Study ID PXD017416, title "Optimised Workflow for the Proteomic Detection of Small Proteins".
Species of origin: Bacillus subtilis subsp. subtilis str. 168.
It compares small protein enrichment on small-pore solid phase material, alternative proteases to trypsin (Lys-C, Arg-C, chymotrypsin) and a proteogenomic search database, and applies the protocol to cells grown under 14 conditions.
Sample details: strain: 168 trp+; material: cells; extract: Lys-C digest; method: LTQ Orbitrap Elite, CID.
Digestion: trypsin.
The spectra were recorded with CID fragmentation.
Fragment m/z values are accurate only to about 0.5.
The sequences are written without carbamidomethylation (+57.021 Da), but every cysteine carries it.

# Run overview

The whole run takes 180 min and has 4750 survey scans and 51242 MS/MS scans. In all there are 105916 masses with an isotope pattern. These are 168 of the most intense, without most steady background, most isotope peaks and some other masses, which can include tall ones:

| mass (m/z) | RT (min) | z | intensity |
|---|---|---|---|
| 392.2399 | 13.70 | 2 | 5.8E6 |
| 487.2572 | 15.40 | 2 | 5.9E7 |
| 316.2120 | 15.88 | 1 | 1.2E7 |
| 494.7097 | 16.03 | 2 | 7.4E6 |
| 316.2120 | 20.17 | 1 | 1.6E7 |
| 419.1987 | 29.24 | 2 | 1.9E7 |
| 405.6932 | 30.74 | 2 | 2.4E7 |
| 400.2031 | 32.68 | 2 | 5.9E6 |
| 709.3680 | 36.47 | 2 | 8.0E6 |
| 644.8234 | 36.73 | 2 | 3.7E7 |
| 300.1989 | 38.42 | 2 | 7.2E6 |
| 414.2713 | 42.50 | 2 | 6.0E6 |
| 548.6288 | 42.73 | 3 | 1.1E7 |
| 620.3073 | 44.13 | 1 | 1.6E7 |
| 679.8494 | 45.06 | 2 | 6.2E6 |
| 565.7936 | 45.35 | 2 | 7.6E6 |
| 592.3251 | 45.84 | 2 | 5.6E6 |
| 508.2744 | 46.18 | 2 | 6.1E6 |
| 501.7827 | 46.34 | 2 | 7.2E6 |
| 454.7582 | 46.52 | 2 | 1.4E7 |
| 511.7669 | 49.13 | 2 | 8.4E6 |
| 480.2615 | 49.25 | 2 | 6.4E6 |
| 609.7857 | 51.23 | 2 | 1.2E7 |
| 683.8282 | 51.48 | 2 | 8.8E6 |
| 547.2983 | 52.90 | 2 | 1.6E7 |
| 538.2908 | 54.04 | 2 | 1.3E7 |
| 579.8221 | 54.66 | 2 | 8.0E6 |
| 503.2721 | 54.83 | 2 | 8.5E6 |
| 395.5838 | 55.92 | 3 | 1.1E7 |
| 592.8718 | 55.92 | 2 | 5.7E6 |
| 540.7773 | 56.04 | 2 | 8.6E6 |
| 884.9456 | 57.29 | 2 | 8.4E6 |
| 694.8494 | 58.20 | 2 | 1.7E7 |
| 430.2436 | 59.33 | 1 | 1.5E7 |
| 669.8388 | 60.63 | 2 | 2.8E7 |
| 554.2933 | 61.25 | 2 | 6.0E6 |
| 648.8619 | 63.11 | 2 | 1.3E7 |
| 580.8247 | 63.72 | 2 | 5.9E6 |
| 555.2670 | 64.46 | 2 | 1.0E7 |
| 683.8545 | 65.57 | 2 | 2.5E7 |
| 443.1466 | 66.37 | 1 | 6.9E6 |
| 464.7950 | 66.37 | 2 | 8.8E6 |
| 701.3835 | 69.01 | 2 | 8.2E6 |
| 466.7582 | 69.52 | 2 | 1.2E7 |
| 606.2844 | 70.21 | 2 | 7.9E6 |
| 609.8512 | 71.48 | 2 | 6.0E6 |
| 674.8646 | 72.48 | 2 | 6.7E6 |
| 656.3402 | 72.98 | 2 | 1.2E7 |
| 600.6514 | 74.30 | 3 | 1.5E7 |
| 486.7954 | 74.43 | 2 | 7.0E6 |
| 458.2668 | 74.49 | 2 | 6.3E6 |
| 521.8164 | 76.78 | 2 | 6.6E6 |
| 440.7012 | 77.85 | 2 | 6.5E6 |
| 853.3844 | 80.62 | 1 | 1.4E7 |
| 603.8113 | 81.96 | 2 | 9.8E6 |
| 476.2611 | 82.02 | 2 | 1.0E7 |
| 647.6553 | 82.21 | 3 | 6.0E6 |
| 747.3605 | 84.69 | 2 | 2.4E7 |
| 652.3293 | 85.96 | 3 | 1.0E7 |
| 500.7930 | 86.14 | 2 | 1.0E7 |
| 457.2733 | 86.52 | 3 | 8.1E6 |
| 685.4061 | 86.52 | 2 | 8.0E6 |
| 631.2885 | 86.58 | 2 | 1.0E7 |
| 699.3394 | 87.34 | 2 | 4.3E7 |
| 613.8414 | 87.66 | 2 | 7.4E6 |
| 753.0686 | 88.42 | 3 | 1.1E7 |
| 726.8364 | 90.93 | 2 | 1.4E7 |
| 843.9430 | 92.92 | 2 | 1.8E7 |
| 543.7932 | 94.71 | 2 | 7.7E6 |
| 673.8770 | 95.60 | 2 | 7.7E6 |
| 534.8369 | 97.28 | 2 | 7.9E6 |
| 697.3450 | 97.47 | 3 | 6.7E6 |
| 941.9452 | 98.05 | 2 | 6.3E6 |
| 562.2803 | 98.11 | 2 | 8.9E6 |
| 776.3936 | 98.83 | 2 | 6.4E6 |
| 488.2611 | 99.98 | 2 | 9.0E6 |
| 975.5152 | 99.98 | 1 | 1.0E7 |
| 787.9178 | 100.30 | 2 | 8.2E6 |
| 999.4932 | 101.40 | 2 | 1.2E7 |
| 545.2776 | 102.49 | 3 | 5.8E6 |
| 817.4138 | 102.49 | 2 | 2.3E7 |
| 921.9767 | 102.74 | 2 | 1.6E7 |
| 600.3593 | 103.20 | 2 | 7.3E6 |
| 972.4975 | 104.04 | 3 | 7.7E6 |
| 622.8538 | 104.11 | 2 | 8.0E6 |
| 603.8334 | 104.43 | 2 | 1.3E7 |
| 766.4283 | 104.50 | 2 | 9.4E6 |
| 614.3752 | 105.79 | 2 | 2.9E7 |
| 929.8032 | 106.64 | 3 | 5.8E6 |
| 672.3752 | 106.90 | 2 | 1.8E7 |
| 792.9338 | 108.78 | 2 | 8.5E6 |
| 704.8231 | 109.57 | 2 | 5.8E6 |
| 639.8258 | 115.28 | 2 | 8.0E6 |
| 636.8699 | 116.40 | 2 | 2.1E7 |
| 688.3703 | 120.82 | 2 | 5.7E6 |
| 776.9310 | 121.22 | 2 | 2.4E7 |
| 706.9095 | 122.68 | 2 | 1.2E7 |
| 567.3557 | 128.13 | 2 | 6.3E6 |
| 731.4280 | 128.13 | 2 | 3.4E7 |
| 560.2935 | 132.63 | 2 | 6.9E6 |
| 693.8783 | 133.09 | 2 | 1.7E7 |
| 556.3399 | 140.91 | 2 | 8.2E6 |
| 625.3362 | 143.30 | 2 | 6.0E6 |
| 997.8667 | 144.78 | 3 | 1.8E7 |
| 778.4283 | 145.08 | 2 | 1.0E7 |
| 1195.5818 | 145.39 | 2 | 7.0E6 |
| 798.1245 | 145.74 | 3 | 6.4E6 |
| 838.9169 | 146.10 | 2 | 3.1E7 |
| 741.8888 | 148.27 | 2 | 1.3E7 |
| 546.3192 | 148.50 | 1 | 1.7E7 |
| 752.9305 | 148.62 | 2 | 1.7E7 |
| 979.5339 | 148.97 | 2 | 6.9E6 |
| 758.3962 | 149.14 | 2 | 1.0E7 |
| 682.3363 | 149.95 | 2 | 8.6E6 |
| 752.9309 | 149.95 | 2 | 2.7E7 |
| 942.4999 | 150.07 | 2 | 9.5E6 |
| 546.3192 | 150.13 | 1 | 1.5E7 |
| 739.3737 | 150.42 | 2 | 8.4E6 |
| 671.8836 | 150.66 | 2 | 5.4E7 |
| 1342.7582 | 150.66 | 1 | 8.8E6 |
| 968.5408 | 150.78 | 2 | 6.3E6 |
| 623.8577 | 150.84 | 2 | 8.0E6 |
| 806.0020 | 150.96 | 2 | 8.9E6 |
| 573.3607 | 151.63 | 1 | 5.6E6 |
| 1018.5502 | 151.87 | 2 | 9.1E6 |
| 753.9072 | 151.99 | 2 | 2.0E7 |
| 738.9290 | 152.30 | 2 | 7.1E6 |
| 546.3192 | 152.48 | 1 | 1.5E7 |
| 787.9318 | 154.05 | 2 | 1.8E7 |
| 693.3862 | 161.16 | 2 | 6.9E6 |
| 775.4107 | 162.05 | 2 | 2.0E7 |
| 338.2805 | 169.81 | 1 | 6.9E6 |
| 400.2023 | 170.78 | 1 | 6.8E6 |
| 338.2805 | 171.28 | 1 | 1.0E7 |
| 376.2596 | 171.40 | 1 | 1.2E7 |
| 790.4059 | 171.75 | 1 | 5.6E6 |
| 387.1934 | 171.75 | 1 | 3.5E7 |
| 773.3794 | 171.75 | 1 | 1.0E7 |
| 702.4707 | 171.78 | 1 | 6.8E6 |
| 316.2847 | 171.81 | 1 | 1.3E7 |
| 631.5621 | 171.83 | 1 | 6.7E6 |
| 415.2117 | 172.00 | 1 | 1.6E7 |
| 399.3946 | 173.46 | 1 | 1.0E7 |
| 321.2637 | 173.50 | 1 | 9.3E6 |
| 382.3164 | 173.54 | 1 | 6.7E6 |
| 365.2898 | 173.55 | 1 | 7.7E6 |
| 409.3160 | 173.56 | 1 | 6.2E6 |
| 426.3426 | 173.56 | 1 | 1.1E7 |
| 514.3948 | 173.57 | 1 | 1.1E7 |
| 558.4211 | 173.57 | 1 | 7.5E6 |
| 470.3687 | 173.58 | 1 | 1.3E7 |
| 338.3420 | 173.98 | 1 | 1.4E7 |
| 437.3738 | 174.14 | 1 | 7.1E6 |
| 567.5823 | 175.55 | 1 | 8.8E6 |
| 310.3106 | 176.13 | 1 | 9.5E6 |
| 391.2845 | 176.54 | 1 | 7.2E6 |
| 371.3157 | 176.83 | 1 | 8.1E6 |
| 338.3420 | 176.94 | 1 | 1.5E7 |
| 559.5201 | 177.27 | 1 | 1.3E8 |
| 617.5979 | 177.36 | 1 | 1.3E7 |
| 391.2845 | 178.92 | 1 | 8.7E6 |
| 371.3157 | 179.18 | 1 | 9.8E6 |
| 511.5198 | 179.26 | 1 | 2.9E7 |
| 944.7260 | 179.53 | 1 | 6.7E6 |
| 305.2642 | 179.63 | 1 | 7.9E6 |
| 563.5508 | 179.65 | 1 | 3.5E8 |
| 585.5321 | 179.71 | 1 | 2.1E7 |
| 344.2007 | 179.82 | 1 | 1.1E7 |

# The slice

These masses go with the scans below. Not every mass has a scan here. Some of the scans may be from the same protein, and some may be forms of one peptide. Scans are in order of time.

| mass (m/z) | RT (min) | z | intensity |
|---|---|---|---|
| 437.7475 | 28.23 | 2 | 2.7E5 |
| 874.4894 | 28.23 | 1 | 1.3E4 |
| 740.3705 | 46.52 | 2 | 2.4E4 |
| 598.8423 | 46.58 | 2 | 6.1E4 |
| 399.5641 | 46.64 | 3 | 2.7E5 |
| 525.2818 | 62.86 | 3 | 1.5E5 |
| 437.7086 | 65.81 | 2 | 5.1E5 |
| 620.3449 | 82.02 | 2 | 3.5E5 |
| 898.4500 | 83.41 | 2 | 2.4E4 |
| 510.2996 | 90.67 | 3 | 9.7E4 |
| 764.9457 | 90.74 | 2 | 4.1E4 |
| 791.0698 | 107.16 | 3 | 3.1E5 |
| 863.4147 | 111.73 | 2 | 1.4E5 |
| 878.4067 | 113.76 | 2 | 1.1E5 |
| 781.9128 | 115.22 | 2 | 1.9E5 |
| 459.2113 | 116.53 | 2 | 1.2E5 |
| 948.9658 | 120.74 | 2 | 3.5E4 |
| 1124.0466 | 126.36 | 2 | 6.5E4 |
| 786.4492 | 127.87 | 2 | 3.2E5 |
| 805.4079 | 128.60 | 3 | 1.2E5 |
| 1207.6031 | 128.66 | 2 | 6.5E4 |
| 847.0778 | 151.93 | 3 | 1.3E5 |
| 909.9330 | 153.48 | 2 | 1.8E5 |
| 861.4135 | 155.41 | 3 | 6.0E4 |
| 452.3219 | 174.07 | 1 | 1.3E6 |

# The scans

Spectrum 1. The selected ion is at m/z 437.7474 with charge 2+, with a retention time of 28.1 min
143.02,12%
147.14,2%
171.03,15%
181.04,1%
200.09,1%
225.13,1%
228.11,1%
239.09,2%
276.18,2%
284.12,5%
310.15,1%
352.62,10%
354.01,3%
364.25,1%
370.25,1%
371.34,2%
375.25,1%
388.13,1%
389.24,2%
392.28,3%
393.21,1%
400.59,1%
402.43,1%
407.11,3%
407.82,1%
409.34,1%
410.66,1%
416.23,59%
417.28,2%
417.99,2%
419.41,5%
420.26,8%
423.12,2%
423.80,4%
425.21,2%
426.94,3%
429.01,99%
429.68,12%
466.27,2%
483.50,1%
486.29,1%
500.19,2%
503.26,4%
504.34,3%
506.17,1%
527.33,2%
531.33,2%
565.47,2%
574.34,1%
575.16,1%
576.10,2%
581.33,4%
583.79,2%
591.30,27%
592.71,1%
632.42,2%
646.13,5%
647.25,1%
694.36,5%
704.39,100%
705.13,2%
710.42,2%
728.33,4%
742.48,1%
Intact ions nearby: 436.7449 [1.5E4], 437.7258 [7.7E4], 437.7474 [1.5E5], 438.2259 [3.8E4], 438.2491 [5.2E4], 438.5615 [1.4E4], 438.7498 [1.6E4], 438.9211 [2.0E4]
Identified fragments: a_2+ at 143.02 | b_2+ at 171.03 | y_2+ at 276.18 | b_3+ at 284.12 | y_6++ at 352.62 | precursor-H2O++ at 429.01 | precursor-NH3++ at 429.68 | b_6-H2O+ at 581.33 | y_5+ at 591.30 | y_6+ at 704.39 | b_7+ at 728.33
Top hit: AVISEVEK 99%
Source protein: Phosphoglucosamine mutase (glmM, O34824)

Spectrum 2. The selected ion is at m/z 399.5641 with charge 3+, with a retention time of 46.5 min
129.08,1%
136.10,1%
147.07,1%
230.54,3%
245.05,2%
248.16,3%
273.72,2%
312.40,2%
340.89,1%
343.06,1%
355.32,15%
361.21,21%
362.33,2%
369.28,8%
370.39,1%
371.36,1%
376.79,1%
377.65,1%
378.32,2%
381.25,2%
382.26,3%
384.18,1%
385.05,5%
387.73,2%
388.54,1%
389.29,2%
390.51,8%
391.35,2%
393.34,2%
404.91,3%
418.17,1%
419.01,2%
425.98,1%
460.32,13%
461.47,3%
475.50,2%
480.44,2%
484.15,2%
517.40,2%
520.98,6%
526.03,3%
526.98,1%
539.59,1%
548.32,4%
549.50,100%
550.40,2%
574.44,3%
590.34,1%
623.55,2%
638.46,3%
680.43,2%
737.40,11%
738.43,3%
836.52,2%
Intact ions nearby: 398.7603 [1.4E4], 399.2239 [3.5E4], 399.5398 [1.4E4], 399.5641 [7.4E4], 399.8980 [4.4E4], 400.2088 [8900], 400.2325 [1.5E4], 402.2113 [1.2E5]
Identified fragments: y_2+ at 248.16 | y_3+ at 361.21 | y_3+ iso1 at 362.33 | b_8++ at 419.01 | y_4+ or b_4+ at 460.32 | b_9++ at 475.50 | b_5+ at 517.40 | y_9++ at 520.98 | b_10++ at 526.03 | y_10++ at 549.50 | b_6+ at 574.44 | y_7+ or b_7+ at 737.40
Top hit: VGRFGGYVLTK 99%
Source protein: Phosphoglucosamine mutase (glmM, O34824)

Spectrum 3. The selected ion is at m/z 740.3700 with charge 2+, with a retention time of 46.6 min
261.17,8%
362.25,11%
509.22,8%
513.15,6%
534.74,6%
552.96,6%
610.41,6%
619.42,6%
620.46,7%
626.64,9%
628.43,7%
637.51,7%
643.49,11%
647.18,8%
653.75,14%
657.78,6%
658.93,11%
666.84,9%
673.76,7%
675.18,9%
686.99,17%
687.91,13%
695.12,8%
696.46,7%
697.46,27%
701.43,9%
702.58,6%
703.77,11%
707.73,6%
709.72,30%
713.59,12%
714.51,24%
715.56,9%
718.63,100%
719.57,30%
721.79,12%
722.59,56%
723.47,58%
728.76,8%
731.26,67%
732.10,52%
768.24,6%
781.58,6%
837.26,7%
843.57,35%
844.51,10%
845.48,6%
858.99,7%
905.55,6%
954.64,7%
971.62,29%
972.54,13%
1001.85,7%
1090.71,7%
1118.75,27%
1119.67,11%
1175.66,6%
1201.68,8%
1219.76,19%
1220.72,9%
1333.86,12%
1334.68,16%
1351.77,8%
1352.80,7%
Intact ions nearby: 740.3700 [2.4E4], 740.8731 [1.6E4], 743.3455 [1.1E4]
Identified fragments: y_2+ at 261.17 | y_3+ at 362.25 | b_11++ at 610.41 | y_5-H2O+ at 619.42 | y_5-NH3+ at 620.46 | y_5+ at 637.51 | b_6+ at 643.49 | b_7-H2O+ at 696.46 | b_7-NH3+ at 697.46 | b_7+ at 714.51 | b_7+ iso1 at 715.56 | precursor-H2O++ at 731.26 | b_8+ at 843.57 | b_8+ iso1 at 844.51 | b_9-NH3+ at 954.64 | b_9+ at 971.62 | b_9+ iso1 at 972.54 | a_10+ at 1090.71 | b_10+ at 1118.75 | b_10+ iso1 at 1119.67 | y_11-NH3+ at 1175.66 | b_11-H2O+ at 1201.68 | b_11+ at 1219.76 | b_11+ iso1 at 1220.72 | b_12+ at 1333.86
Top hit: RMGLNAAEQFTNK 99%
Source protein: HPr kinase/phosphorylase (hprK, O34483)

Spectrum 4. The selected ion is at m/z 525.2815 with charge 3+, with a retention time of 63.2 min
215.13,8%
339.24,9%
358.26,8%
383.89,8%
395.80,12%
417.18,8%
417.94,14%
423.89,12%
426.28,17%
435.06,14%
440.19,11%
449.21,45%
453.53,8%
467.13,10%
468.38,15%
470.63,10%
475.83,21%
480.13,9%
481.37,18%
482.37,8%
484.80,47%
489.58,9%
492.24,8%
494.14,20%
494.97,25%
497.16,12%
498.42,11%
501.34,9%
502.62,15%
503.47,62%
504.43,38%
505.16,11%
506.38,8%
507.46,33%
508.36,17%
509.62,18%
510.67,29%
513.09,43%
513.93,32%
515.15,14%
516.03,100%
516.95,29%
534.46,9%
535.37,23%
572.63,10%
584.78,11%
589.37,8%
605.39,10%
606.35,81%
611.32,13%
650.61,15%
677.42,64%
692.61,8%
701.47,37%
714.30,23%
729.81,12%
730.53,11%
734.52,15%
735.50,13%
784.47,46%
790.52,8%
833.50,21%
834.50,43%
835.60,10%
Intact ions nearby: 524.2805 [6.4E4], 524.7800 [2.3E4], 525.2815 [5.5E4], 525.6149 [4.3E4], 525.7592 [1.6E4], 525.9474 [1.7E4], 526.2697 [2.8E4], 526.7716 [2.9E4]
Identified fragments: b_4+ at 358.26 | y_7++ at 395.80 | b_9++ or y_12+++ at 449.21 | b_10++ at 484.80 | y_4+ at 535.37 | b_12++ at 584.78 | y_5-NH3+ at 589.37 | y_5+ at 606.35 | b_13++ at 650.61 | y_6+ at 677.42 | y_13++ at 701.47 | b_8+ at 784.47 | y_7+ at 790.52
Top hit: ATGKPLSELAAEMQK 99%
Source protein: Phosphoglucosamine mutase (glmM, O34824)

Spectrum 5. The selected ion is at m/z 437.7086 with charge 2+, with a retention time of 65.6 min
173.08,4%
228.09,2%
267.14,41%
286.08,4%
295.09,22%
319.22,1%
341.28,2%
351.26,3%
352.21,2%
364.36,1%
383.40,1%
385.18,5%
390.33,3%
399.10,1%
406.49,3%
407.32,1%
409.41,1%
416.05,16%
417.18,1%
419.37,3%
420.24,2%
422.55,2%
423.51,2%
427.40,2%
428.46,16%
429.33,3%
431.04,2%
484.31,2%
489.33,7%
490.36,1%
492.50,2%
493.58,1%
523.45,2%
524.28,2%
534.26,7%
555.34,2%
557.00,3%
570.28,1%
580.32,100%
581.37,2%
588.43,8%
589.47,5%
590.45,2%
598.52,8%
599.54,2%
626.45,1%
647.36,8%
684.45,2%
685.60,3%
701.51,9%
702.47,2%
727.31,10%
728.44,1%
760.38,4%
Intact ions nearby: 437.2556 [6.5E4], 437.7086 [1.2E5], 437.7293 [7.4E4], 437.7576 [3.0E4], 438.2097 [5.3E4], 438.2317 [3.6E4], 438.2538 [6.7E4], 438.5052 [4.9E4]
Identified fragments: a_2+ at 267.14 | b_2+ at 295.09 | y_3+ at 351.26 | precursor-H2O++ at 428.46 | y_5+ at 523.45 | y_6+ at 580.32 | y_7+ at 727.31
Top hit: FFGGDGFK 99%
Source protein: Phosphoglucosamine mutase (glmM, O34824)

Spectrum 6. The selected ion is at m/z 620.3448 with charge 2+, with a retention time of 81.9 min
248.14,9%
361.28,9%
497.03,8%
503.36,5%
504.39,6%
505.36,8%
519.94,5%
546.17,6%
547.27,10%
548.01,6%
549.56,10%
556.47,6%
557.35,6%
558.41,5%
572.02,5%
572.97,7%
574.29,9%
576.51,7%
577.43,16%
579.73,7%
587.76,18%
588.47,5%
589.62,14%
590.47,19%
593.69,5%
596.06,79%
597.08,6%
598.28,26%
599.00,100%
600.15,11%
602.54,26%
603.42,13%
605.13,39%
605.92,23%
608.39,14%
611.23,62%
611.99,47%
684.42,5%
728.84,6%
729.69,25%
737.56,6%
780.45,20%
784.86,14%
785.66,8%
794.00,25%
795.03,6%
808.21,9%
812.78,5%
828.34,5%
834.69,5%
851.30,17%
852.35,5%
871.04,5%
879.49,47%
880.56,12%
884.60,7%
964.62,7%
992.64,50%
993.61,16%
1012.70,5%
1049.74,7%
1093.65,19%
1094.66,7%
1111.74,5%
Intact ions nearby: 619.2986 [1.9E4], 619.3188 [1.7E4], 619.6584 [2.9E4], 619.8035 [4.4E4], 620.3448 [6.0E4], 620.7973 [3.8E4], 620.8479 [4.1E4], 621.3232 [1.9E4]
Compared with scan 2, the neutral mass is about 43.00 Da heavier. Shared peaks include scan 2's y_2+, y_3+ and y_10++. Shifted by that mass, divided by the ion's charge: scan 2's b_9++ to 497.03.
Identified fragments: y_2+ at 248.14 | y_3+ at 361.28 | b_9++ at 497.03 | b_4+ at 503.36 | y_10++ at 549.56 | precursor-H2O++ at 611.23 | y_7+ at 737.56 | b_7+ at 780.45 | b_8+ at 879.49 | b_8+ iso1 at 880.56 | y_8+ at 884.60 | a_9+ at 964.62 | b_9+ at 992.64 | b_9+ iso1 at 993.61 | b_10+ at 1093.65 | b_10+ iso1 at 1094.66
Top hit: (carb)-VGRFGGYVLTK 65%
Source protein: Phosphoglucosamine mutase (glmM, O34824), if the peptide is right

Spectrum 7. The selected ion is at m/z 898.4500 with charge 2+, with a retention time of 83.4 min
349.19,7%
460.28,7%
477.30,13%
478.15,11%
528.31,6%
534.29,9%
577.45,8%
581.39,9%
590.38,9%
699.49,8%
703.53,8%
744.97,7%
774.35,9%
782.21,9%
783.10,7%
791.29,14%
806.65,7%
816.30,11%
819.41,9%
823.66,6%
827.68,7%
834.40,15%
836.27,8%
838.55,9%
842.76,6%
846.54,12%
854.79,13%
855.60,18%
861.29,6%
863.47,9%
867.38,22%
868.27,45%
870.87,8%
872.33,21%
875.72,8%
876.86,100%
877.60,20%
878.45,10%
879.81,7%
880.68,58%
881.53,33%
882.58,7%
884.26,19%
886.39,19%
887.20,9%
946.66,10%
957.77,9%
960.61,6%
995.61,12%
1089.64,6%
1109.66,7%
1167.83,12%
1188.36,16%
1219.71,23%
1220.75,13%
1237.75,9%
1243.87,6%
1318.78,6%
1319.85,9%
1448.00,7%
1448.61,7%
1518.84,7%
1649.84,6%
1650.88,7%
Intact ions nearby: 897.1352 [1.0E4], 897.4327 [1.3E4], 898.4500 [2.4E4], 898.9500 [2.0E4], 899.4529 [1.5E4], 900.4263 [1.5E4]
Identified fragments: -
Top hit: no confident match

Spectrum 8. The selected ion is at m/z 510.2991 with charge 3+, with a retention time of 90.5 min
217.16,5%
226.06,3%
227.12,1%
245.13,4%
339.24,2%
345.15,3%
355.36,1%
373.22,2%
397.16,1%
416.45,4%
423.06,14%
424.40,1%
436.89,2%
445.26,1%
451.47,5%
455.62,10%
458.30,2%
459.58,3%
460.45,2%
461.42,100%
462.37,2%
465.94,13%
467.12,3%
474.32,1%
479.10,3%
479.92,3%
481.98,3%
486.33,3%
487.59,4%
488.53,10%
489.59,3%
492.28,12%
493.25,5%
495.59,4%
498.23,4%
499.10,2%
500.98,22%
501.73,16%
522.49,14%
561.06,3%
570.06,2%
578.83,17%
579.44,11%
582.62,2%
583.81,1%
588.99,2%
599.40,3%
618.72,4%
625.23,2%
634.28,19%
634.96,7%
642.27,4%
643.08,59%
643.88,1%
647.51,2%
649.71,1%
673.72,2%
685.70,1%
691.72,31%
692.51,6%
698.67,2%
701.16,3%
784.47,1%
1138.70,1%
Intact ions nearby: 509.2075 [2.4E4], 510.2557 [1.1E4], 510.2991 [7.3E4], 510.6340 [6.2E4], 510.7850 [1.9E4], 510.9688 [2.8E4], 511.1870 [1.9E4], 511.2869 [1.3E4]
Identified fragments: a_2+ at 217.16 | y_7++ at 416.45 | y_11-H2O+++ at 423.06 | a_4+ at 458.30 | y_12+++ at 461.42 | y_8++ at 465.94 | b_4+ at 486.33 | y_9++ at 522.49 | y_10++ at 578.83 | b_5+ at 599.40 | y_11++ at 643.08 | y_12++ or b_12++ at 691.72
Top hit: FPQLLVNVRVTDK 99%
Source protein: Phosphoglucosamine mutase (glmM, O34824)

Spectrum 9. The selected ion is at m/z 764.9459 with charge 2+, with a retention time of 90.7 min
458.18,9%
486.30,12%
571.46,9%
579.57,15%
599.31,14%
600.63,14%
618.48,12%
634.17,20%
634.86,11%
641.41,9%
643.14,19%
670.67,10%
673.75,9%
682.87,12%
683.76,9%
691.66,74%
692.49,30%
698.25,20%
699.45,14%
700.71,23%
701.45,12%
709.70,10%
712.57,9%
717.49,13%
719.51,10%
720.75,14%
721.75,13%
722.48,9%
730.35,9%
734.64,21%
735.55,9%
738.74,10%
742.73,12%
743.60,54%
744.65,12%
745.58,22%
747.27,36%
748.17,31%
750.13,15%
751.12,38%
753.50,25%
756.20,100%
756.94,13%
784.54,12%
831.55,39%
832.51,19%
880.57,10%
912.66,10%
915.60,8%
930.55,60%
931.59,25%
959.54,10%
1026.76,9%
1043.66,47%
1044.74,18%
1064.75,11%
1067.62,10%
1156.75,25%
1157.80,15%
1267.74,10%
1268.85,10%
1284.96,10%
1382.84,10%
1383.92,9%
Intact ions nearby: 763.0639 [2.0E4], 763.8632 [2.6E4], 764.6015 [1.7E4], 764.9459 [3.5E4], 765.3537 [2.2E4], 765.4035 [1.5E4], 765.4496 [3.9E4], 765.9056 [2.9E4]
The same neutral mass as scan 8, in a different charge state and at about the same time. Recurring here: scan 8's b_4+, b_5+ and y_11++.
Identified fragments: b_4+ at 486.30 | a_5+ at 571.46 | b_5+ at 599.31 | y_5+ at 618.48 | y_11++ at 643.14 | y_12++ at 691.66 | y_6+ at 717.49 | precursor-H2O++ at 756.20 | a_7+ at 784.54 | y_7+ at 831.55 | y_7+ iso1 at 832.51 | y_8+ at 930.55 | y_8+ iso1 at 931.59 | y_9+ at 1043.66 | y_9+ iso1 at 1044.74 | b_9+ at 1067.62 | y_10+ at 1156.75 | y_10+ iso1 at 1157.80 | b_11+ at 1267.74 | b_11+ iso1 at 1268.85 | b_12+ at 1382.84 | b_12+ iso1 at 1383.92
Top hit: FPQLLVNVRVTDK 99%
Source protein: Phosphoglucosamine mutase (glmM, O34824)

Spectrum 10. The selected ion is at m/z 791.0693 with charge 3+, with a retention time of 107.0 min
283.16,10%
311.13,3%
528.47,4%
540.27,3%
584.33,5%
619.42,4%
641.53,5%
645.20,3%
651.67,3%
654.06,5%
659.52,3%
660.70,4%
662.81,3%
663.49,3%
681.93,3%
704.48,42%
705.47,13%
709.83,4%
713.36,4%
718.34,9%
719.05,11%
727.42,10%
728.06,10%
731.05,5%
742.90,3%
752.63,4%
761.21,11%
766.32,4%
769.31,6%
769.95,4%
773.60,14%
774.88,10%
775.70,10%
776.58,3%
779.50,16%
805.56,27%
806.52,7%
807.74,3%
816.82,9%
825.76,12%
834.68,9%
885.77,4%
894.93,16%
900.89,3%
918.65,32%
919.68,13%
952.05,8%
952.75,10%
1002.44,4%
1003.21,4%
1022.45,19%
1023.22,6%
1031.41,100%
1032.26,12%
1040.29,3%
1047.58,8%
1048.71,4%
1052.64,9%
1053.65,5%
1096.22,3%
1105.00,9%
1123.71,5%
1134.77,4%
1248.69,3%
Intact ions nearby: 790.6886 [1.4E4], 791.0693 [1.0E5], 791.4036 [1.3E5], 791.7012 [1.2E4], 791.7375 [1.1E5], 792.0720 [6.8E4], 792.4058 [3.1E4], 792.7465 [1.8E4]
Identified fragments: a_2+ at 283.16 | b_2+ at 311.13 | b_5+ at 584.33 | b_12++ at 619.42 | b_6+ at 641.53 | y_12++ at 660.70 | y_6+ at 704.48 | y_6+ iso1 at 705.47 | b_14-H2O++ at 718.34 | b_14++ at 727.42 | b_15-H2O++ at 774.88 | y_7+ at 805.56 | y_7+ iso1 at 806.52 | y_15++ at 816.82 | b_16-H2O++ at 825.76 | b_16++ at 834.68 | y_17++ at 894.93 | y_8+ at 918.65 | y_8+ iso1 at 919.68 | y_18++ at 952.05 | y_20++ at 1031.41 | y_9+ at 1047.58 | y_9+ iso1 at 1048.71 | b_10+ at 1052.64 | b_10+ iso1 at 1053.65 | y_21++ at 1105.00 | b_11+ at 1123.71 | y_10+ at 1134.77 | y_11+ at 1248.69
Top hit: YFGTDGVRGVANSELTPELAFK 99%
Source protein: Phosphoglucosamine mutase (glmM, O34824)

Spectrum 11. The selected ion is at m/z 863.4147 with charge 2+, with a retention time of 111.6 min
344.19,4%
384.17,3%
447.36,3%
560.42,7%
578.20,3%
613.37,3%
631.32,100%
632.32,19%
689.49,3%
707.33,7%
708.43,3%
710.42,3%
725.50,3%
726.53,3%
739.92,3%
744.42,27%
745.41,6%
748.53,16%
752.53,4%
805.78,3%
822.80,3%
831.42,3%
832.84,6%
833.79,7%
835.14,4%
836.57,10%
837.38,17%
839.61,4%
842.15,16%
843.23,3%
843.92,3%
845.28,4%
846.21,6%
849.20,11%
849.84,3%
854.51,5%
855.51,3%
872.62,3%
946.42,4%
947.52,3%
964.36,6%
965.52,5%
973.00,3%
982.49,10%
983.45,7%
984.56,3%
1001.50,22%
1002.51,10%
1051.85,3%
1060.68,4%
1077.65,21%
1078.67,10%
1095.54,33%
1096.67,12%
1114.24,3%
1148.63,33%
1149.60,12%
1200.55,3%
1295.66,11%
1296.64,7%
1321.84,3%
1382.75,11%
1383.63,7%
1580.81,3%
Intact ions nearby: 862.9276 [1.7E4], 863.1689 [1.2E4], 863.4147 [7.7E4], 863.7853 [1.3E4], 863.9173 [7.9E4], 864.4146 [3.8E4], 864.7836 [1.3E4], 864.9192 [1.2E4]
Identified fragments: b_3+ at 344.19 | b_5-H2O+ at 560.42 | b_5+ at 578.20 | y_5-H2O+ at 613.37 | y_5+ at 631.32 | y_5+ iso1 at 632.32 | b_6-H2O+ at 707.33 | b_6-H2O+ iso1 at 708.43 | b_6+ at 725.50 | y_6+ at 744.42 | y_6+ iso1 at 745.41 | y_12++ at 748.53 | b_7-NH3+ at 837.38 | y_7+ at 872.62 | b_8+ at 982.49 | y_8+ at 1001.50 | y_8+ iso1 at 1002.51 | b_9-H2O+ at 1077.65 | b_9-H2O+ iso1 at 1078.67 | b_9+ at 1095.54 | b_9+ iso1 at 1096.67 | y_9+ at 1148.63 | y_9+ iso1 at 1149.60 | y_10+ at 1295.66 | y_10+ iso1 at 1296.64 | y_11+ at 1382.75 | y_11+ iso1 at 1383.63
Top hit: TELSFFEQLPEEEK 99%
Source protein: HPr kinase/phosphorylase (hprK, O34483)

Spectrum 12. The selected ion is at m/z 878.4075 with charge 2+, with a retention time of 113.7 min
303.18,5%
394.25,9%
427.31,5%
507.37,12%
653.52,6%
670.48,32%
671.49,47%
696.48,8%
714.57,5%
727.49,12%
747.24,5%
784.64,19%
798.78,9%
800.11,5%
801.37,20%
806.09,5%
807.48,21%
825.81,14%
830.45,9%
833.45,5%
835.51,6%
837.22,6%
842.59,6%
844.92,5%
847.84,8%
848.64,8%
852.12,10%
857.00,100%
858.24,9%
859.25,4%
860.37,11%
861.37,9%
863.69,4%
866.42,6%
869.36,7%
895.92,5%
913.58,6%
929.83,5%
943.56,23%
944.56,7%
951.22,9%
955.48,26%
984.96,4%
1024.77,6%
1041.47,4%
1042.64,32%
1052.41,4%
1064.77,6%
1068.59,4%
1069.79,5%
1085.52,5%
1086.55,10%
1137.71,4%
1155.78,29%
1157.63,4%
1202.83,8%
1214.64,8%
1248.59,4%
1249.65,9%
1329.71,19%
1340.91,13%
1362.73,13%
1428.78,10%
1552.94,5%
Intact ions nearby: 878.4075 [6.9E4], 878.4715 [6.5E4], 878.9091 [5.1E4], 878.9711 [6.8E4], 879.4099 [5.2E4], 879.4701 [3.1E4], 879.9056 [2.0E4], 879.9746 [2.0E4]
Identified fragments: y_3+ at 394.25 | b_4+ at 427.31 | y_4+ at 507.37 | y_5-NH3+ at 653.52 | y_5+ at 670.48 | b_7-H2O+ at 696.48 | y_6+ at 801.37 | b_8+ at 842.59 | b_9+ at 955.48 | y_8+ at 1042.64 | b_10-H2O+ at 1068.59 | b_10+ at 1086.55 | y_9+ at 1157.63 | y_10+ at 1214.64 | b_11+ at 1249.65 | y_11+ at 1329.71 | b_12+ at 1362.73 | y_12+ at 1428.78
Top hit: (carb)-GNIVDGDQIMYICSK 85%
Source protein: Phosphoglucosamine mutase (glmM, O34824)

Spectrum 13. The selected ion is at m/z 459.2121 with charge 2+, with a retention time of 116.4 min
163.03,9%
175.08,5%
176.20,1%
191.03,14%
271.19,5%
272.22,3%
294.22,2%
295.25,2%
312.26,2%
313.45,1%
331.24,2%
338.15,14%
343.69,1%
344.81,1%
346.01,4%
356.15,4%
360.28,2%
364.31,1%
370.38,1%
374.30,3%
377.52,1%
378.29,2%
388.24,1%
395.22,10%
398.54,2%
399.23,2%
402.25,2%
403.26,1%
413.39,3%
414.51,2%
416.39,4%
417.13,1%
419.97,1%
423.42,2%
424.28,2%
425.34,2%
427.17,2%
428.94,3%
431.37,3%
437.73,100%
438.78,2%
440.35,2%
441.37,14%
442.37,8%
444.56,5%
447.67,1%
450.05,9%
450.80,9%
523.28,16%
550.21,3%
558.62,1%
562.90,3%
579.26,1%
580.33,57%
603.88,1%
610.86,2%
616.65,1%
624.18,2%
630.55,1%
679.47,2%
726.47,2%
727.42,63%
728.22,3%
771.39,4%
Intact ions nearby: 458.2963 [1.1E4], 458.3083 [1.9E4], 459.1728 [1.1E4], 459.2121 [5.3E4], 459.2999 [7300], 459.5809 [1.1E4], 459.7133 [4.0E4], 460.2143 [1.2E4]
Against scan 5, this peptide measures about 43.01 Da heavier. Recurring here: scan 5's y_5+, y_6+ and y_7+. Shifted by that mass: that scan's b_2+ to 338.15.
Identified fragments: a_1+ at 163.03 | b_1+ at 191.03 | b_2+ at 338.15 | b_3+ at 395.22 | precursor-H2O++ at 450.05 | y_5+ at 523.28 | y_6+ at 580.33 | y_7+ at 727.42 | b_7+ at 771.39
Top hit: (carb)-FFGGDGFK 85%
Source protein: Phosphoglucosamine mutase (glmM, O34824)

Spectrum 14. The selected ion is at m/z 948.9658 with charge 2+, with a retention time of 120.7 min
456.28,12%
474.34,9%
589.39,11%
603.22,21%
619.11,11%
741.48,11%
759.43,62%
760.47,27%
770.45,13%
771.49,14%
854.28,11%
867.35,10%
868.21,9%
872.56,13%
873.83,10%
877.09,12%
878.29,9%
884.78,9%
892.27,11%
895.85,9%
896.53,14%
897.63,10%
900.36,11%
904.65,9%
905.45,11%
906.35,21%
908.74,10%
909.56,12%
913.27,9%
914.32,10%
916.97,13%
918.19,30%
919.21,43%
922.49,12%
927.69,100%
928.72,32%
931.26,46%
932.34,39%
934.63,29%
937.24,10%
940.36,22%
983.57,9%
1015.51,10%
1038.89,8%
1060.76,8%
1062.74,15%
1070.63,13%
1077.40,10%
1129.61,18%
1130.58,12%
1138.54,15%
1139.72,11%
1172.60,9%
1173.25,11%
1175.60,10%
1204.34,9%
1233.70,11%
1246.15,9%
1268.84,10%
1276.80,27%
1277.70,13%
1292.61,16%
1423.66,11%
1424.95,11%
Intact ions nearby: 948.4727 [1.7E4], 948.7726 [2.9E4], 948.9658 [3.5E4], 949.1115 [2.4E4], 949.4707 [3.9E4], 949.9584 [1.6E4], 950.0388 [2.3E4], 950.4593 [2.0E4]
Identified fragments: b_4-H2O+ at 456.28 | b_4+ at 474.34 | b_5-H2O+ at 603.22 | y_6+ at 759.43 | y_6+ iso1 at 760.47 | y_7+ at 872.56 | y_14++ at 877.09 | y_8-NH3+ at 983.57 | y_9+ at 1129.61 | y_9+ iso1 at 1130.58 | b_9+ at 1138.54 | b_9+ iso1 at 1139.72 | y_10+ at 1276.80 | y_10+ iso1 at 1277.70 | y_11+ at 1423.66
Top hit: (carb)-TELSFFEQLPEEEKK 85%
Source protein: HPr kinase/phosphorylase (hprK, O34483)

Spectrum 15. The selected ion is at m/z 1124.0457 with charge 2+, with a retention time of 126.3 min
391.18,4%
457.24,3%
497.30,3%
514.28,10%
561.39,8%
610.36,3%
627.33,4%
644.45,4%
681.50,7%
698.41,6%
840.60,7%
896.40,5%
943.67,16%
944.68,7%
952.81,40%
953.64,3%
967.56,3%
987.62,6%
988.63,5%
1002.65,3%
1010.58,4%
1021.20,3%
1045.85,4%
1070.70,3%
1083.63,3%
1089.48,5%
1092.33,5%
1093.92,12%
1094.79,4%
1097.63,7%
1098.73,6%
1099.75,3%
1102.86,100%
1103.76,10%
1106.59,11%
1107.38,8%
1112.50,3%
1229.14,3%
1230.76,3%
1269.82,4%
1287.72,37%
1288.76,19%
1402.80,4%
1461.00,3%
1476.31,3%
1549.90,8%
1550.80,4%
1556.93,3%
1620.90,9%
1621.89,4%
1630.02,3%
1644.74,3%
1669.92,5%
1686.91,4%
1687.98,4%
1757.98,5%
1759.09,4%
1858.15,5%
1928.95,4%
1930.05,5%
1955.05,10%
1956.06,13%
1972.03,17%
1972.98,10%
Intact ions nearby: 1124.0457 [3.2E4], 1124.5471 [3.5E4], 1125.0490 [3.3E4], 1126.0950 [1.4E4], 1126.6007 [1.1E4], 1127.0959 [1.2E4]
Identified fragments: y_3+ at 391.18 | b_4+ at 457.24 | b_5-NH3+ at 497.30 | b_5+ at 514.28 | y_5+ at 561.39 | b_6-NH3+ at 610.36 | b_6+ at 627.33 | y_12++ at 644.45 | b_7-NH3+ at 681.50 | b_7+ at 698.41 | y_8+ at 943.67 | y_8+ iso1 at 944.68 | y_18++ at 952.81 | y_20++ at 1045.85 | y_10-H2O+ at 1097.63 | y_11+ at 1230.76 | y_12-H2O+ at 1269.82 | y_12+ at 1287.72 | y_12+ iso1 at 1288.76 | y_13+ at 1402.80 | y_14+ at 1549.90 | y_14+ iso1 at 1550.80 | y_15+ at 1620.90 | y_15+ iso1 at 1621.89 | b_16-NH3+ at 1669.92 | b_16+ at 1686.91 | b_16+ iso1 at 1687.98 | b_17+ at 1757.98 | b_17+ iso1 at 1759.09 | b_19-NH3+ at 1955.05 | b_19-NH3+ iso1 at 1956.06 | b_19+ at 1972.03 | b_19+ iso1 at 1972.98
Top hit: (carb)-NADLGLAFDGDGDRLIAVDEK 50%; alternatively (carb)-NADIGLAFDGDGDRLIAVDEK 30%
Leucine and isoleucine cannot be told apart here.
Source protein: Phosphoglucosamine mutase (glmM, O34824), if the peptide is right

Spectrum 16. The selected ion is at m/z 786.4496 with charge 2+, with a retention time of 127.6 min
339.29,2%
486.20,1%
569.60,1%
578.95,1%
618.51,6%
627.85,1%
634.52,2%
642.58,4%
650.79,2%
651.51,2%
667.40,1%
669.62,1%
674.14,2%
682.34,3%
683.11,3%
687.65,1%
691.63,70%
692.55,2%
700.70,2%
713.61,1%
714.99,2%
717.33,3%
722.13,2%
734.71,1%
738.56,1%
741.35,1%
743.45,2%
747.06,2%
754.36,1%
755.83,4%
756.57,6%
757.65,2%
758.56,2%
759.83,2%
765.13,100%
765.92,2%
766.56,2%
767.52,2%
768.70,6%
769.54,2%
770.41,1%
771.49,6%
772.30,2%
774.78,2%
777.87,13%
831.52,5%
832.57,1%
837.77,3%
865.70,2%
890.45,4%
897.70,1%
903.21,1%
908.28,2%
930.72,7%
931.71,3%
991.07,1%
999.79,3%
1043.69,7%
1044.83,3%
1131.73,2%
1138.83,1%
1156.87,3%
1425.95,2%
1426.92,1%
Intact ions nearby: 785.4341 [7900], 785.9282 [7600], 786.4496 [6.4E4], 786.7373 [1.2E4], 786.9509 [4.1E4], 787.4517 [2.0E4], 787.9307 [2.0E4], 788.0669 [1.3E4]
Compared with scan 9, the neutral mass is about 43.01 Da heavier. The peaks in common include scan 9's y_5+, y_7+, y_8+, y_9+, y_10+ and y_12++. Shifted by that mass: scan 9's b_5+ to 642.58, b_12+ to 1425.95.
Identified fragments: y_5+ at 618.51 | b_5+ at 642.58 | y_12++ at 691.63 | precursor-H2O++ at 777.87 | y_7+ at 831.52 | y_7+ iso1 at 832.57 | b_7-H2O+ at 837.77 | y_8+ at 930.72 | y_8+ iso1 at 931.71 | y_9+ at 1043.69 | y_9+ iso1 at 1044.83 | y_10+ at 1156.87 | b_12+ at 1425.95 | b_12+ iso1 at 1426.92
Top hit: (carb)-FPQLLVNVRVTDK 90%
Source protein: Phosphoglucosamine mutase (glmM, O34824)

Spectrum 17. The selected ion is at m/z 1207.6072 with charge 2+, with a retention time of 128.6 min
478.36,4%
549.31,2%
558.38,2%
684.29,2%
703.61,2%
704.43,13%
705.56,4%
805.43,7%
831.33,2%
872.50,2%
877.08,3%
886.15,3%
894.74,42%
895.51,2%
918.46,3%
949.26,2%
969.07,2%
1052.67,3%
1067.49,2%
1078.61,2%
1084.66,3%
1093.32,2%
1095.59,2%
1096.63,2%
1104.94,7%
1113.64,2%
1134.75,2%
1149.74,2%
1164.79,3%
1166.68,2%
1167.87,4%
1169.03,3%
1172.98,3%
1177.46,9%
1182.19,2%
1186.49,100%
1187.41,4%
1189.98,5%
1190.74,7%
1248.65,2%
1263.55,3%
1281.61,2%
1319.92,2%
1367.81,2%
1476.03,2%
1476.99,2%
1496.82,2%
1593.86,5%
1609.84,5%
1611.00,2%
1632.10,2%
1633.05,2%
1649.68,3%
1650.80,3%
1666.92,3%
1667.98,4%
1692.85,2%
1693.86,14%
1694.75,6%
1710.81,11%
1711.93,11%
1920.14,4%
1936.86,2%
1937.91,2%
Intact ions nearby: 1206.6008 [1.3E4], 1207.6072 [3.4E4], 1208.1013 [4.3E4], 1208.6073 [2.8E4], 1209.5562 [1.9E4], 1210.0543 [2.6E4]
Relative to scan 10, the neutral mass is about 43.01 Da heavier. Recurring here: that scan's y_6+, y_7+, y_8+ and y_17++. Shifted by that mass: that scan's b_6+ to 684.29, b_10+ to 1095.59, b_11+ to 1166.68.
Identified fragments: y_4+ at 478.36 | b_6+ at 684.29 | y_6+ at 704.43 | y_6+ iso1 at 705.56 | y_7+ at 805.43 | y_17++ at 894.74 | y_8+ at 918.46 | b_10+ at 1095.59 | b_10+ iso1 at 1096.63 | b_11+ at 1166.68 | b_12-NH3+ at 1263.55 | b_13+ at 1367.81 | b_14+ at 1496.82 | b_15+ at 1609.84 | b_15+ iso1 at 1611.00 | b_16-H2O+ at 1692.85 | b_16-NH3+ at 1693.86 | b_16-NH3+ iso1 at 1694.75 | b_16+ at 1710.81 | b_16+ iso1 at 1711.93
Top hit: (carb)-YFGTDGVRGVANSELTPELAFK 80%
Source protein: Phosphoglucosamine mutase (glmM, O34824), if the peptide is right

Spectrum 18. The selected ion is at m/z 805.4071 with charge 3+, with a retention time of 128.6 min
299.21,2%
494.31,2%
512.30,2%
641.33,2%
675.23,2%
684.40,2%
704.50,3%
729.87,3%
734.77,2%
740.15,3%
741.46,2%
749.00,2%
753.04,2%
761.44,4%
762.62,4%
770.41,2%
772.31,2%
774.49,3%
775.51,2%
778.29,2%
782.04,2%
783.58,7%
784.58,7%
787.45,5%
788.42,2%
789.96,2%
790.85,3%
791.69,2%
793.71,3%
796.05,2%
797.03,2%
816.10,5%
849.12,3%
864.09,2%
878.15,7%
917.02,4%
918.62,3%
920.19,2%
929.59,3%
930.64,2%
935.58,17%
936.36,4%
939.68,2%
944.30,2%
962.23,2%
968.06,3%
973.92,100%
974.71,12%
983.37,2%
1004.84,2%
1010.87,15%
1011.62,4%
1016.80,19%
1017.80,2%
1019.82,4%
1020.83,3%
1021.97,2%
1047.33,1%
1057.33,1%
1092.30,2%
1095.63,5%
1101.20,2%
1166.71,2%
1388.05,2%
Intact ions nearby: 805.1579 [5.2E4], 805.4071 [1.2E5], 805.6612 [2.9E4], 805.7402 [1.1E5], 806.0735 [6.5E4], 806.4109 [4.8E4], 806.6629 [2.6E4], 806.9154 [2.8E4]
Identified fragments: y_6+ at 704.50 | b_7+ at 783.58 | y_7-H2O+ at 787.45 | y_7-H2O+ iso1 at 788.42 | y_8+ at 918.62 | b_19-H2O++ at 1016.80 | b_10+ at 1095.63
Top hit: (carb)-YFGTDGVRGVANSELTPELAFK 35%
Source protein: Phosphoglucosamine mutase (glmM, O34824), if the peptide is right

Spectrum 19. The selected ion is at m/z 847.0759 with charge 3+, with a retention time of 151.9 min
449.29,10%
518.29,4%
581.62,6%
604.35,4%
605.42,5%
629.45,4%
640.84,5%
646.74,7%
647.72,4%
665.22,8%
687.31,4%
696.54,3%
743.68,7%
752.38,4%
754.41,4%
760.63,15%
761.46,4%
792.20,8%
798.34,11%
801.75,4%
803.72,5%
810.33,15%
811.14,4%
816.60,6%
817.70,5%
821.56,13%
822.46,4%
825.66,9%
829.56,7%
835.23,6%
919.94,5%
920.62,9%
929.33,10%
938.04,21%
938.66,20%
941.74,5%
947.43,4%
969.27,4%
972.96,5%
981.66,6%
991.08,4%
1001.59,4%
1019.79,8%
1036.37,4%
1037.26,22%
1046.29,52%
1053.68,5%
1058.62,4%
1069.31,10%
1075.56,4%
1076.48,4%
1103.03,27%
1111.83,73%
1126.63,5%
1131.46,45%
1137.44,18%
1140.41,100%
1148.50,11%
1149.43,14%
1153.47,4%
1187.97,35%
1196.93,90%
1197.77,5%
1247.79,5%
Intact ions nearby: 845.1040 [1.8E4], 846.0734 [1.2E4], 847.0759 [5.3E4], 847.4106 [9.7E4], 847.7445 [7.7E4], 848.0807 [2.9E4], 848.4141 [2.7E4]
Identified fragments: y_4+ at 449.29 | b_4+ at 518.29 | y_6+ at 665.22 | b_11++ at 696.54 | b_20+++ or y_20-H2O+++ at 798.34 | b_6+ at 810.33 | b_6+ iso1 at 811.14 | y_7+ at 821.56 | y_7+ iso1 at 822.46 | y_8+ at 920.62 | b_15-H2O++ at 929.33 | b_15++ or y_16-H2O++ at 938.04 | b_16++ at 981.66 | y_9-H2O+ at 1001.59 | y_9+ at 1019.79 | b_17-H2O++ at 1037.26 | b_17++ at 1046.29 | y_18++ at 1069.31 | b_18++ at 1111.83 | b_19++ at 1140.41 | y_10+ at 1148.50 | y_19++ at 1149.43 | b_20-H2O++ at 1187.97 | b_20++ at 1196.93 | y_11+ at 1247.79
Top hit: ELCDEYVNRIVEVVRSEMGLE 99%
Source protein: Phosphoglucosamine mutase (glmM, O34824)

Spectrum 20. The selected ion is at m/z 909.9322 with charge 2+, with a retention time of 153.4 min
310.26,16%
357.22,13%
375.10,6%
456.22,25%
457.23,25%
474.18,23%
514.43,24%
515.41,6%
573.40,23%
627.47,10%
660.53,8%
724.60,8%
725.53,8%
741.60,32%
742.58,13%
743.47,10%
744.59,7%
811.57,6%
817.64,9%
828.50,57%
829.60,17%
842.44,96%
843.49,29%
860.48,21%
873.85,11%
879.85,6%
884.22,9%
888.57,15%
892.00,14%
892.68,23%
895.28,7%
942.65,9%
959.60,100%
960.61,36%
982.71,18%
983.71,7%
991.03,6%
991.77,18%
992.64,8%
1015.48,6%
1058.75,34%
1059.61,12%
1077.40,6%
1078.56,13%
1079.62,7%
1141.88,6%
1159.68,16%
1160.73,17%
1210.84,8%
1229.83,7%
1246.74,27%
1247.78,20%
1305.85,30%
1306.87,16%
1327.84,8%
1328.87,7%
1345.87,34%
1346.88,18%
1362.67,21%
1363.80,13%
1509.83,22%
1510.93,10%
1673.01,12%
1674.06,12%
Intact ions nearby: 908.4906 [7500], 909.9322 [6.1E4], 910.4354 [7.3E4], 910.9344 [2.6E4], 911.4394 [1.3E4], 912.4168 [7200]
Identified fragments: y_2+ at 310.26 | b_3-H2O+ at 357.22 | b_3+ at 375.10 | b_4-H2O+ at 456.22 | b_4+ at 474.18 | y_4+ at 514.43 | y_4+ iso1 at 515.41 | b_5+ at 573.40 | y_5+ at 627.47 | b_6+ at 660.53 | y_6-NH3+ at 724.60 | y_6+ at 741.60 | y_6+ iso1 at 742.58 | y_7-NH3+ at 811.57 | y_7+ at 828.50 | y_7+ iso1 at 829.60 | b_8-H2O+ at 842.44 | b_8-H2O+ iso1 at 843.49 | b_8+ at 860.48 | y_8-NH3+ at 942.65 | y_8+ at 959.60 | y_8+ iso1 at 960.61 | b_9+ at 991.77 | b_9+ iso1 at 992.64 | y_9+ at 1058.75 | y_9+ iso1 at 1059.61 | b_10+ at 1078.56 | b_10+ iso1 at 1079.62 | y_10-H2O+ at 1141.88 | y_10+ at 1159.68 | y_11-NH3+ at 1229.83 | y_11+ at 1246.74 | y_11+ iso1 at 1247.78 | b_12+ at 1305.85 | b_12+ iso1 at 1306.87 | y_12-H2O+ at 1327.84 | y_12+ at 1345.87 | y_12+ iso1 at 1346.88 | b_13+ at 1362.67 | b_13+ iso1 at 1363.80 | b_14+ at 1509.83 | b_14+ iso1 at 1510.93 | b_15+ at 1673.01 | b_15+ iso1 at 1674.06
Top hit: (carb)-DDTVVSTVMSNLGFYK 90%
Source protein: Phosphoglucosamine mutase (glmM, O34824)

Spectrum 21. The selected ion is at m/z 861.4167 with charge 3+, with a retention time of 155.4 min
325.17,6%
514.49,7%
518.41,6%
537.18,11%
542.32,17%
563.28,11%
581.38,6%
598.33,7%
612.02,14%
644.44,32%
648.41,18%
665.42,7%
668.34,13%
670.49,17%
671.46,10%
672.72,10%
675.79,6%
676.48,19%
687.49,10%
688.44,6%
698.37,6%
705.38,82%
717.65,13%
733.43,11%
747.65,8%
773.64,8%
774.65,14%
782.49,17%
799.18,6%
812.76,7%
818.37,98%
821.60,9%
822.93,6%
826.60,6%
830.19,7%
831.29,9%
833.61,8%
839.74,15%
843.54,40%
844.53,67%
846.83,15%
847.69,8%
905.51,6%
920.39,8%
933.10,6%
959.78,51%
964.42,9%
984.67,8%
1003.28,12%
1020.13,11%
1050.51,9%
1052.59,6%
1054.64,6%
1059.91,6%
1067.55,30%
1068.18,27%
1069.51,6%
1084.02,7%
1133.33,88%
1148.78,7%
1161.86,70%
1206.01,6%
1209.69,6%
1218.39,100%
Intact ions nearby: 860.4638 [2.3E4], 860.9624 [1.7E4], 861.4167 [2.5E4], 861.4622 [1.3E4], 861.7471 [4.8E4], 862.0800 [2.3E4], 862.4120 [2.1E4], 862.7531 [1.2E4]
Identified fragments: b_9++ at 612.02 | y_6+ at 665.42 | b_10++ at 668.34 | b_11++ at 717.65 | b_12-H2O++ at 773.64 | b_12++ at 782.49 | y_7+ at 821.60 | b_13-H2O++ at 822.93 | y_8+ at 920.39 | b_15++ at 959.78 | b_16++ at 1003.28 | b_17++ at 1067.55 | b_18++ at 1133.33 | b_19++ at 1161.86 | b_20++ at 1218.39
Top hit: (carb)-ELCDEYVNRIVEVVRSEMGLE 45%
Source protein: Phosphoglucosamine mutase (glmM, O34824), if the peptide is right

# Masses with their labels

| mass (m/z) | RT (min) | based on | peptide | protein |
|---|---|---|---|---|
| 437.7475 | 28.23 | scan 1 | AVISEVEK | glmM |
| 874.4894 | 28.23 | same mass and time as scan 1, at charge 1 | AVISEVEK | glmM |
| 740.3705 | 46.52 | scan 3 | RMGLNAAEQFTNK | hprK |
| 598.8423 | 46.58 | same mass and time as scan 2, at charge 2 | VGRFGGYVLTK | glmM |
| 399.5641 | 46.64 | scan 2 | VGRFGGYVLTK | glmM |
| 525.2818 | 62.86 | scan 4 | ATGKPLSELAAEMQK | glmM |
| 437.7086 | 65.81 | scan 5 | FFGGDGFK | glmM |
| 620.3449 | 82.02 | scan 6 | (carb)-VGRFGGYVLTK (uncertain) | glmM, if the peptide is right |
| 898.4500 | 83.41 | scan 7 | not assigned | - |
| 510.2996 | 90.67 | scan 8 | FPQLLVNVRVTDK | glmM |
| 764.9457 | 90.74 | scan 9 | FPQLLVNVRVTDK | glmM |
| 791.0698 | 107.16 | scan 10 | YFGTDGVRGVANSELTPELAFK | glmM |
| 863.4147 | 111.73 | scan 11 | TELSFFEQLPEEEK | hprK |
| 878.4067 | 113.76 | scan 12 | (carb)-GNIVDGDQIMYICSK | glmM |
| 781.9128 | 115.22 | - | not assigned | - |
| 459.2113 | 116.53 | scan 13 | (carb)-FFGGDGFK | glmM |
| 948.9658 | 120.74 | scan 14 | (carb)-TELSFFEQLPEEEKK | hprK |
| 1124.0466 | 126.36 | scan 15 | (carb)-NADLGLAFDGDGDRLIAVDEK (uncertain) | glmM, if the peptide is right |
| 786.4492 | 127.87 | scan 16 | (carb)-FPQLLVNVRVTDK | glmM |
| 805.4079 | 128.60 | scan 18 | (carb)-YFGTDGVRGVANSELTPELAFK (only a guess) | glmM, if the peptide is right |
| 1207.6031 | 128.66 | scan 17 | (carb)-YFGTDGVRGVANSELTPELAFK (uncertain) | glmM, if the peptide is right |
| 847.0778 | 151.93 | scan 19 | ELCDEYVNRIVEVVRSEMGLE | glmM |
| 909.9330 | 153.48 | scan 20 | (carb)-DDTVVSTVMSNLGFYK | glmM |
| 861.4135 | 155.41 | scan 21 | (carb)-ELCDEYVNRIVEVVRSEMGLE (only a guess) | glmM, if the peptide is right |
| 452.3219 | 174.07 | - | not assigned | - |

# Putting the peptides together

- Scans 1, 2, 4, 5, 8, 9, 10, 12, 13, 16, 19 and 20: 9 peptides of Phosphoglucosamine mutase (glmM, O34824). These scans cover residues 4-36, 111-118, 253-267, 277-292, 354-381, 392-399 and 428-448 of its 448 residues. Scans 6, 15, 17, 18 and 21 may belong here too.
- Scans 3, 11 and 14: 3 peptides of HPr kinase/phosphorylase (hprK, O34483). These scans cover residues 58-72 and 286-298 of its 310 residues.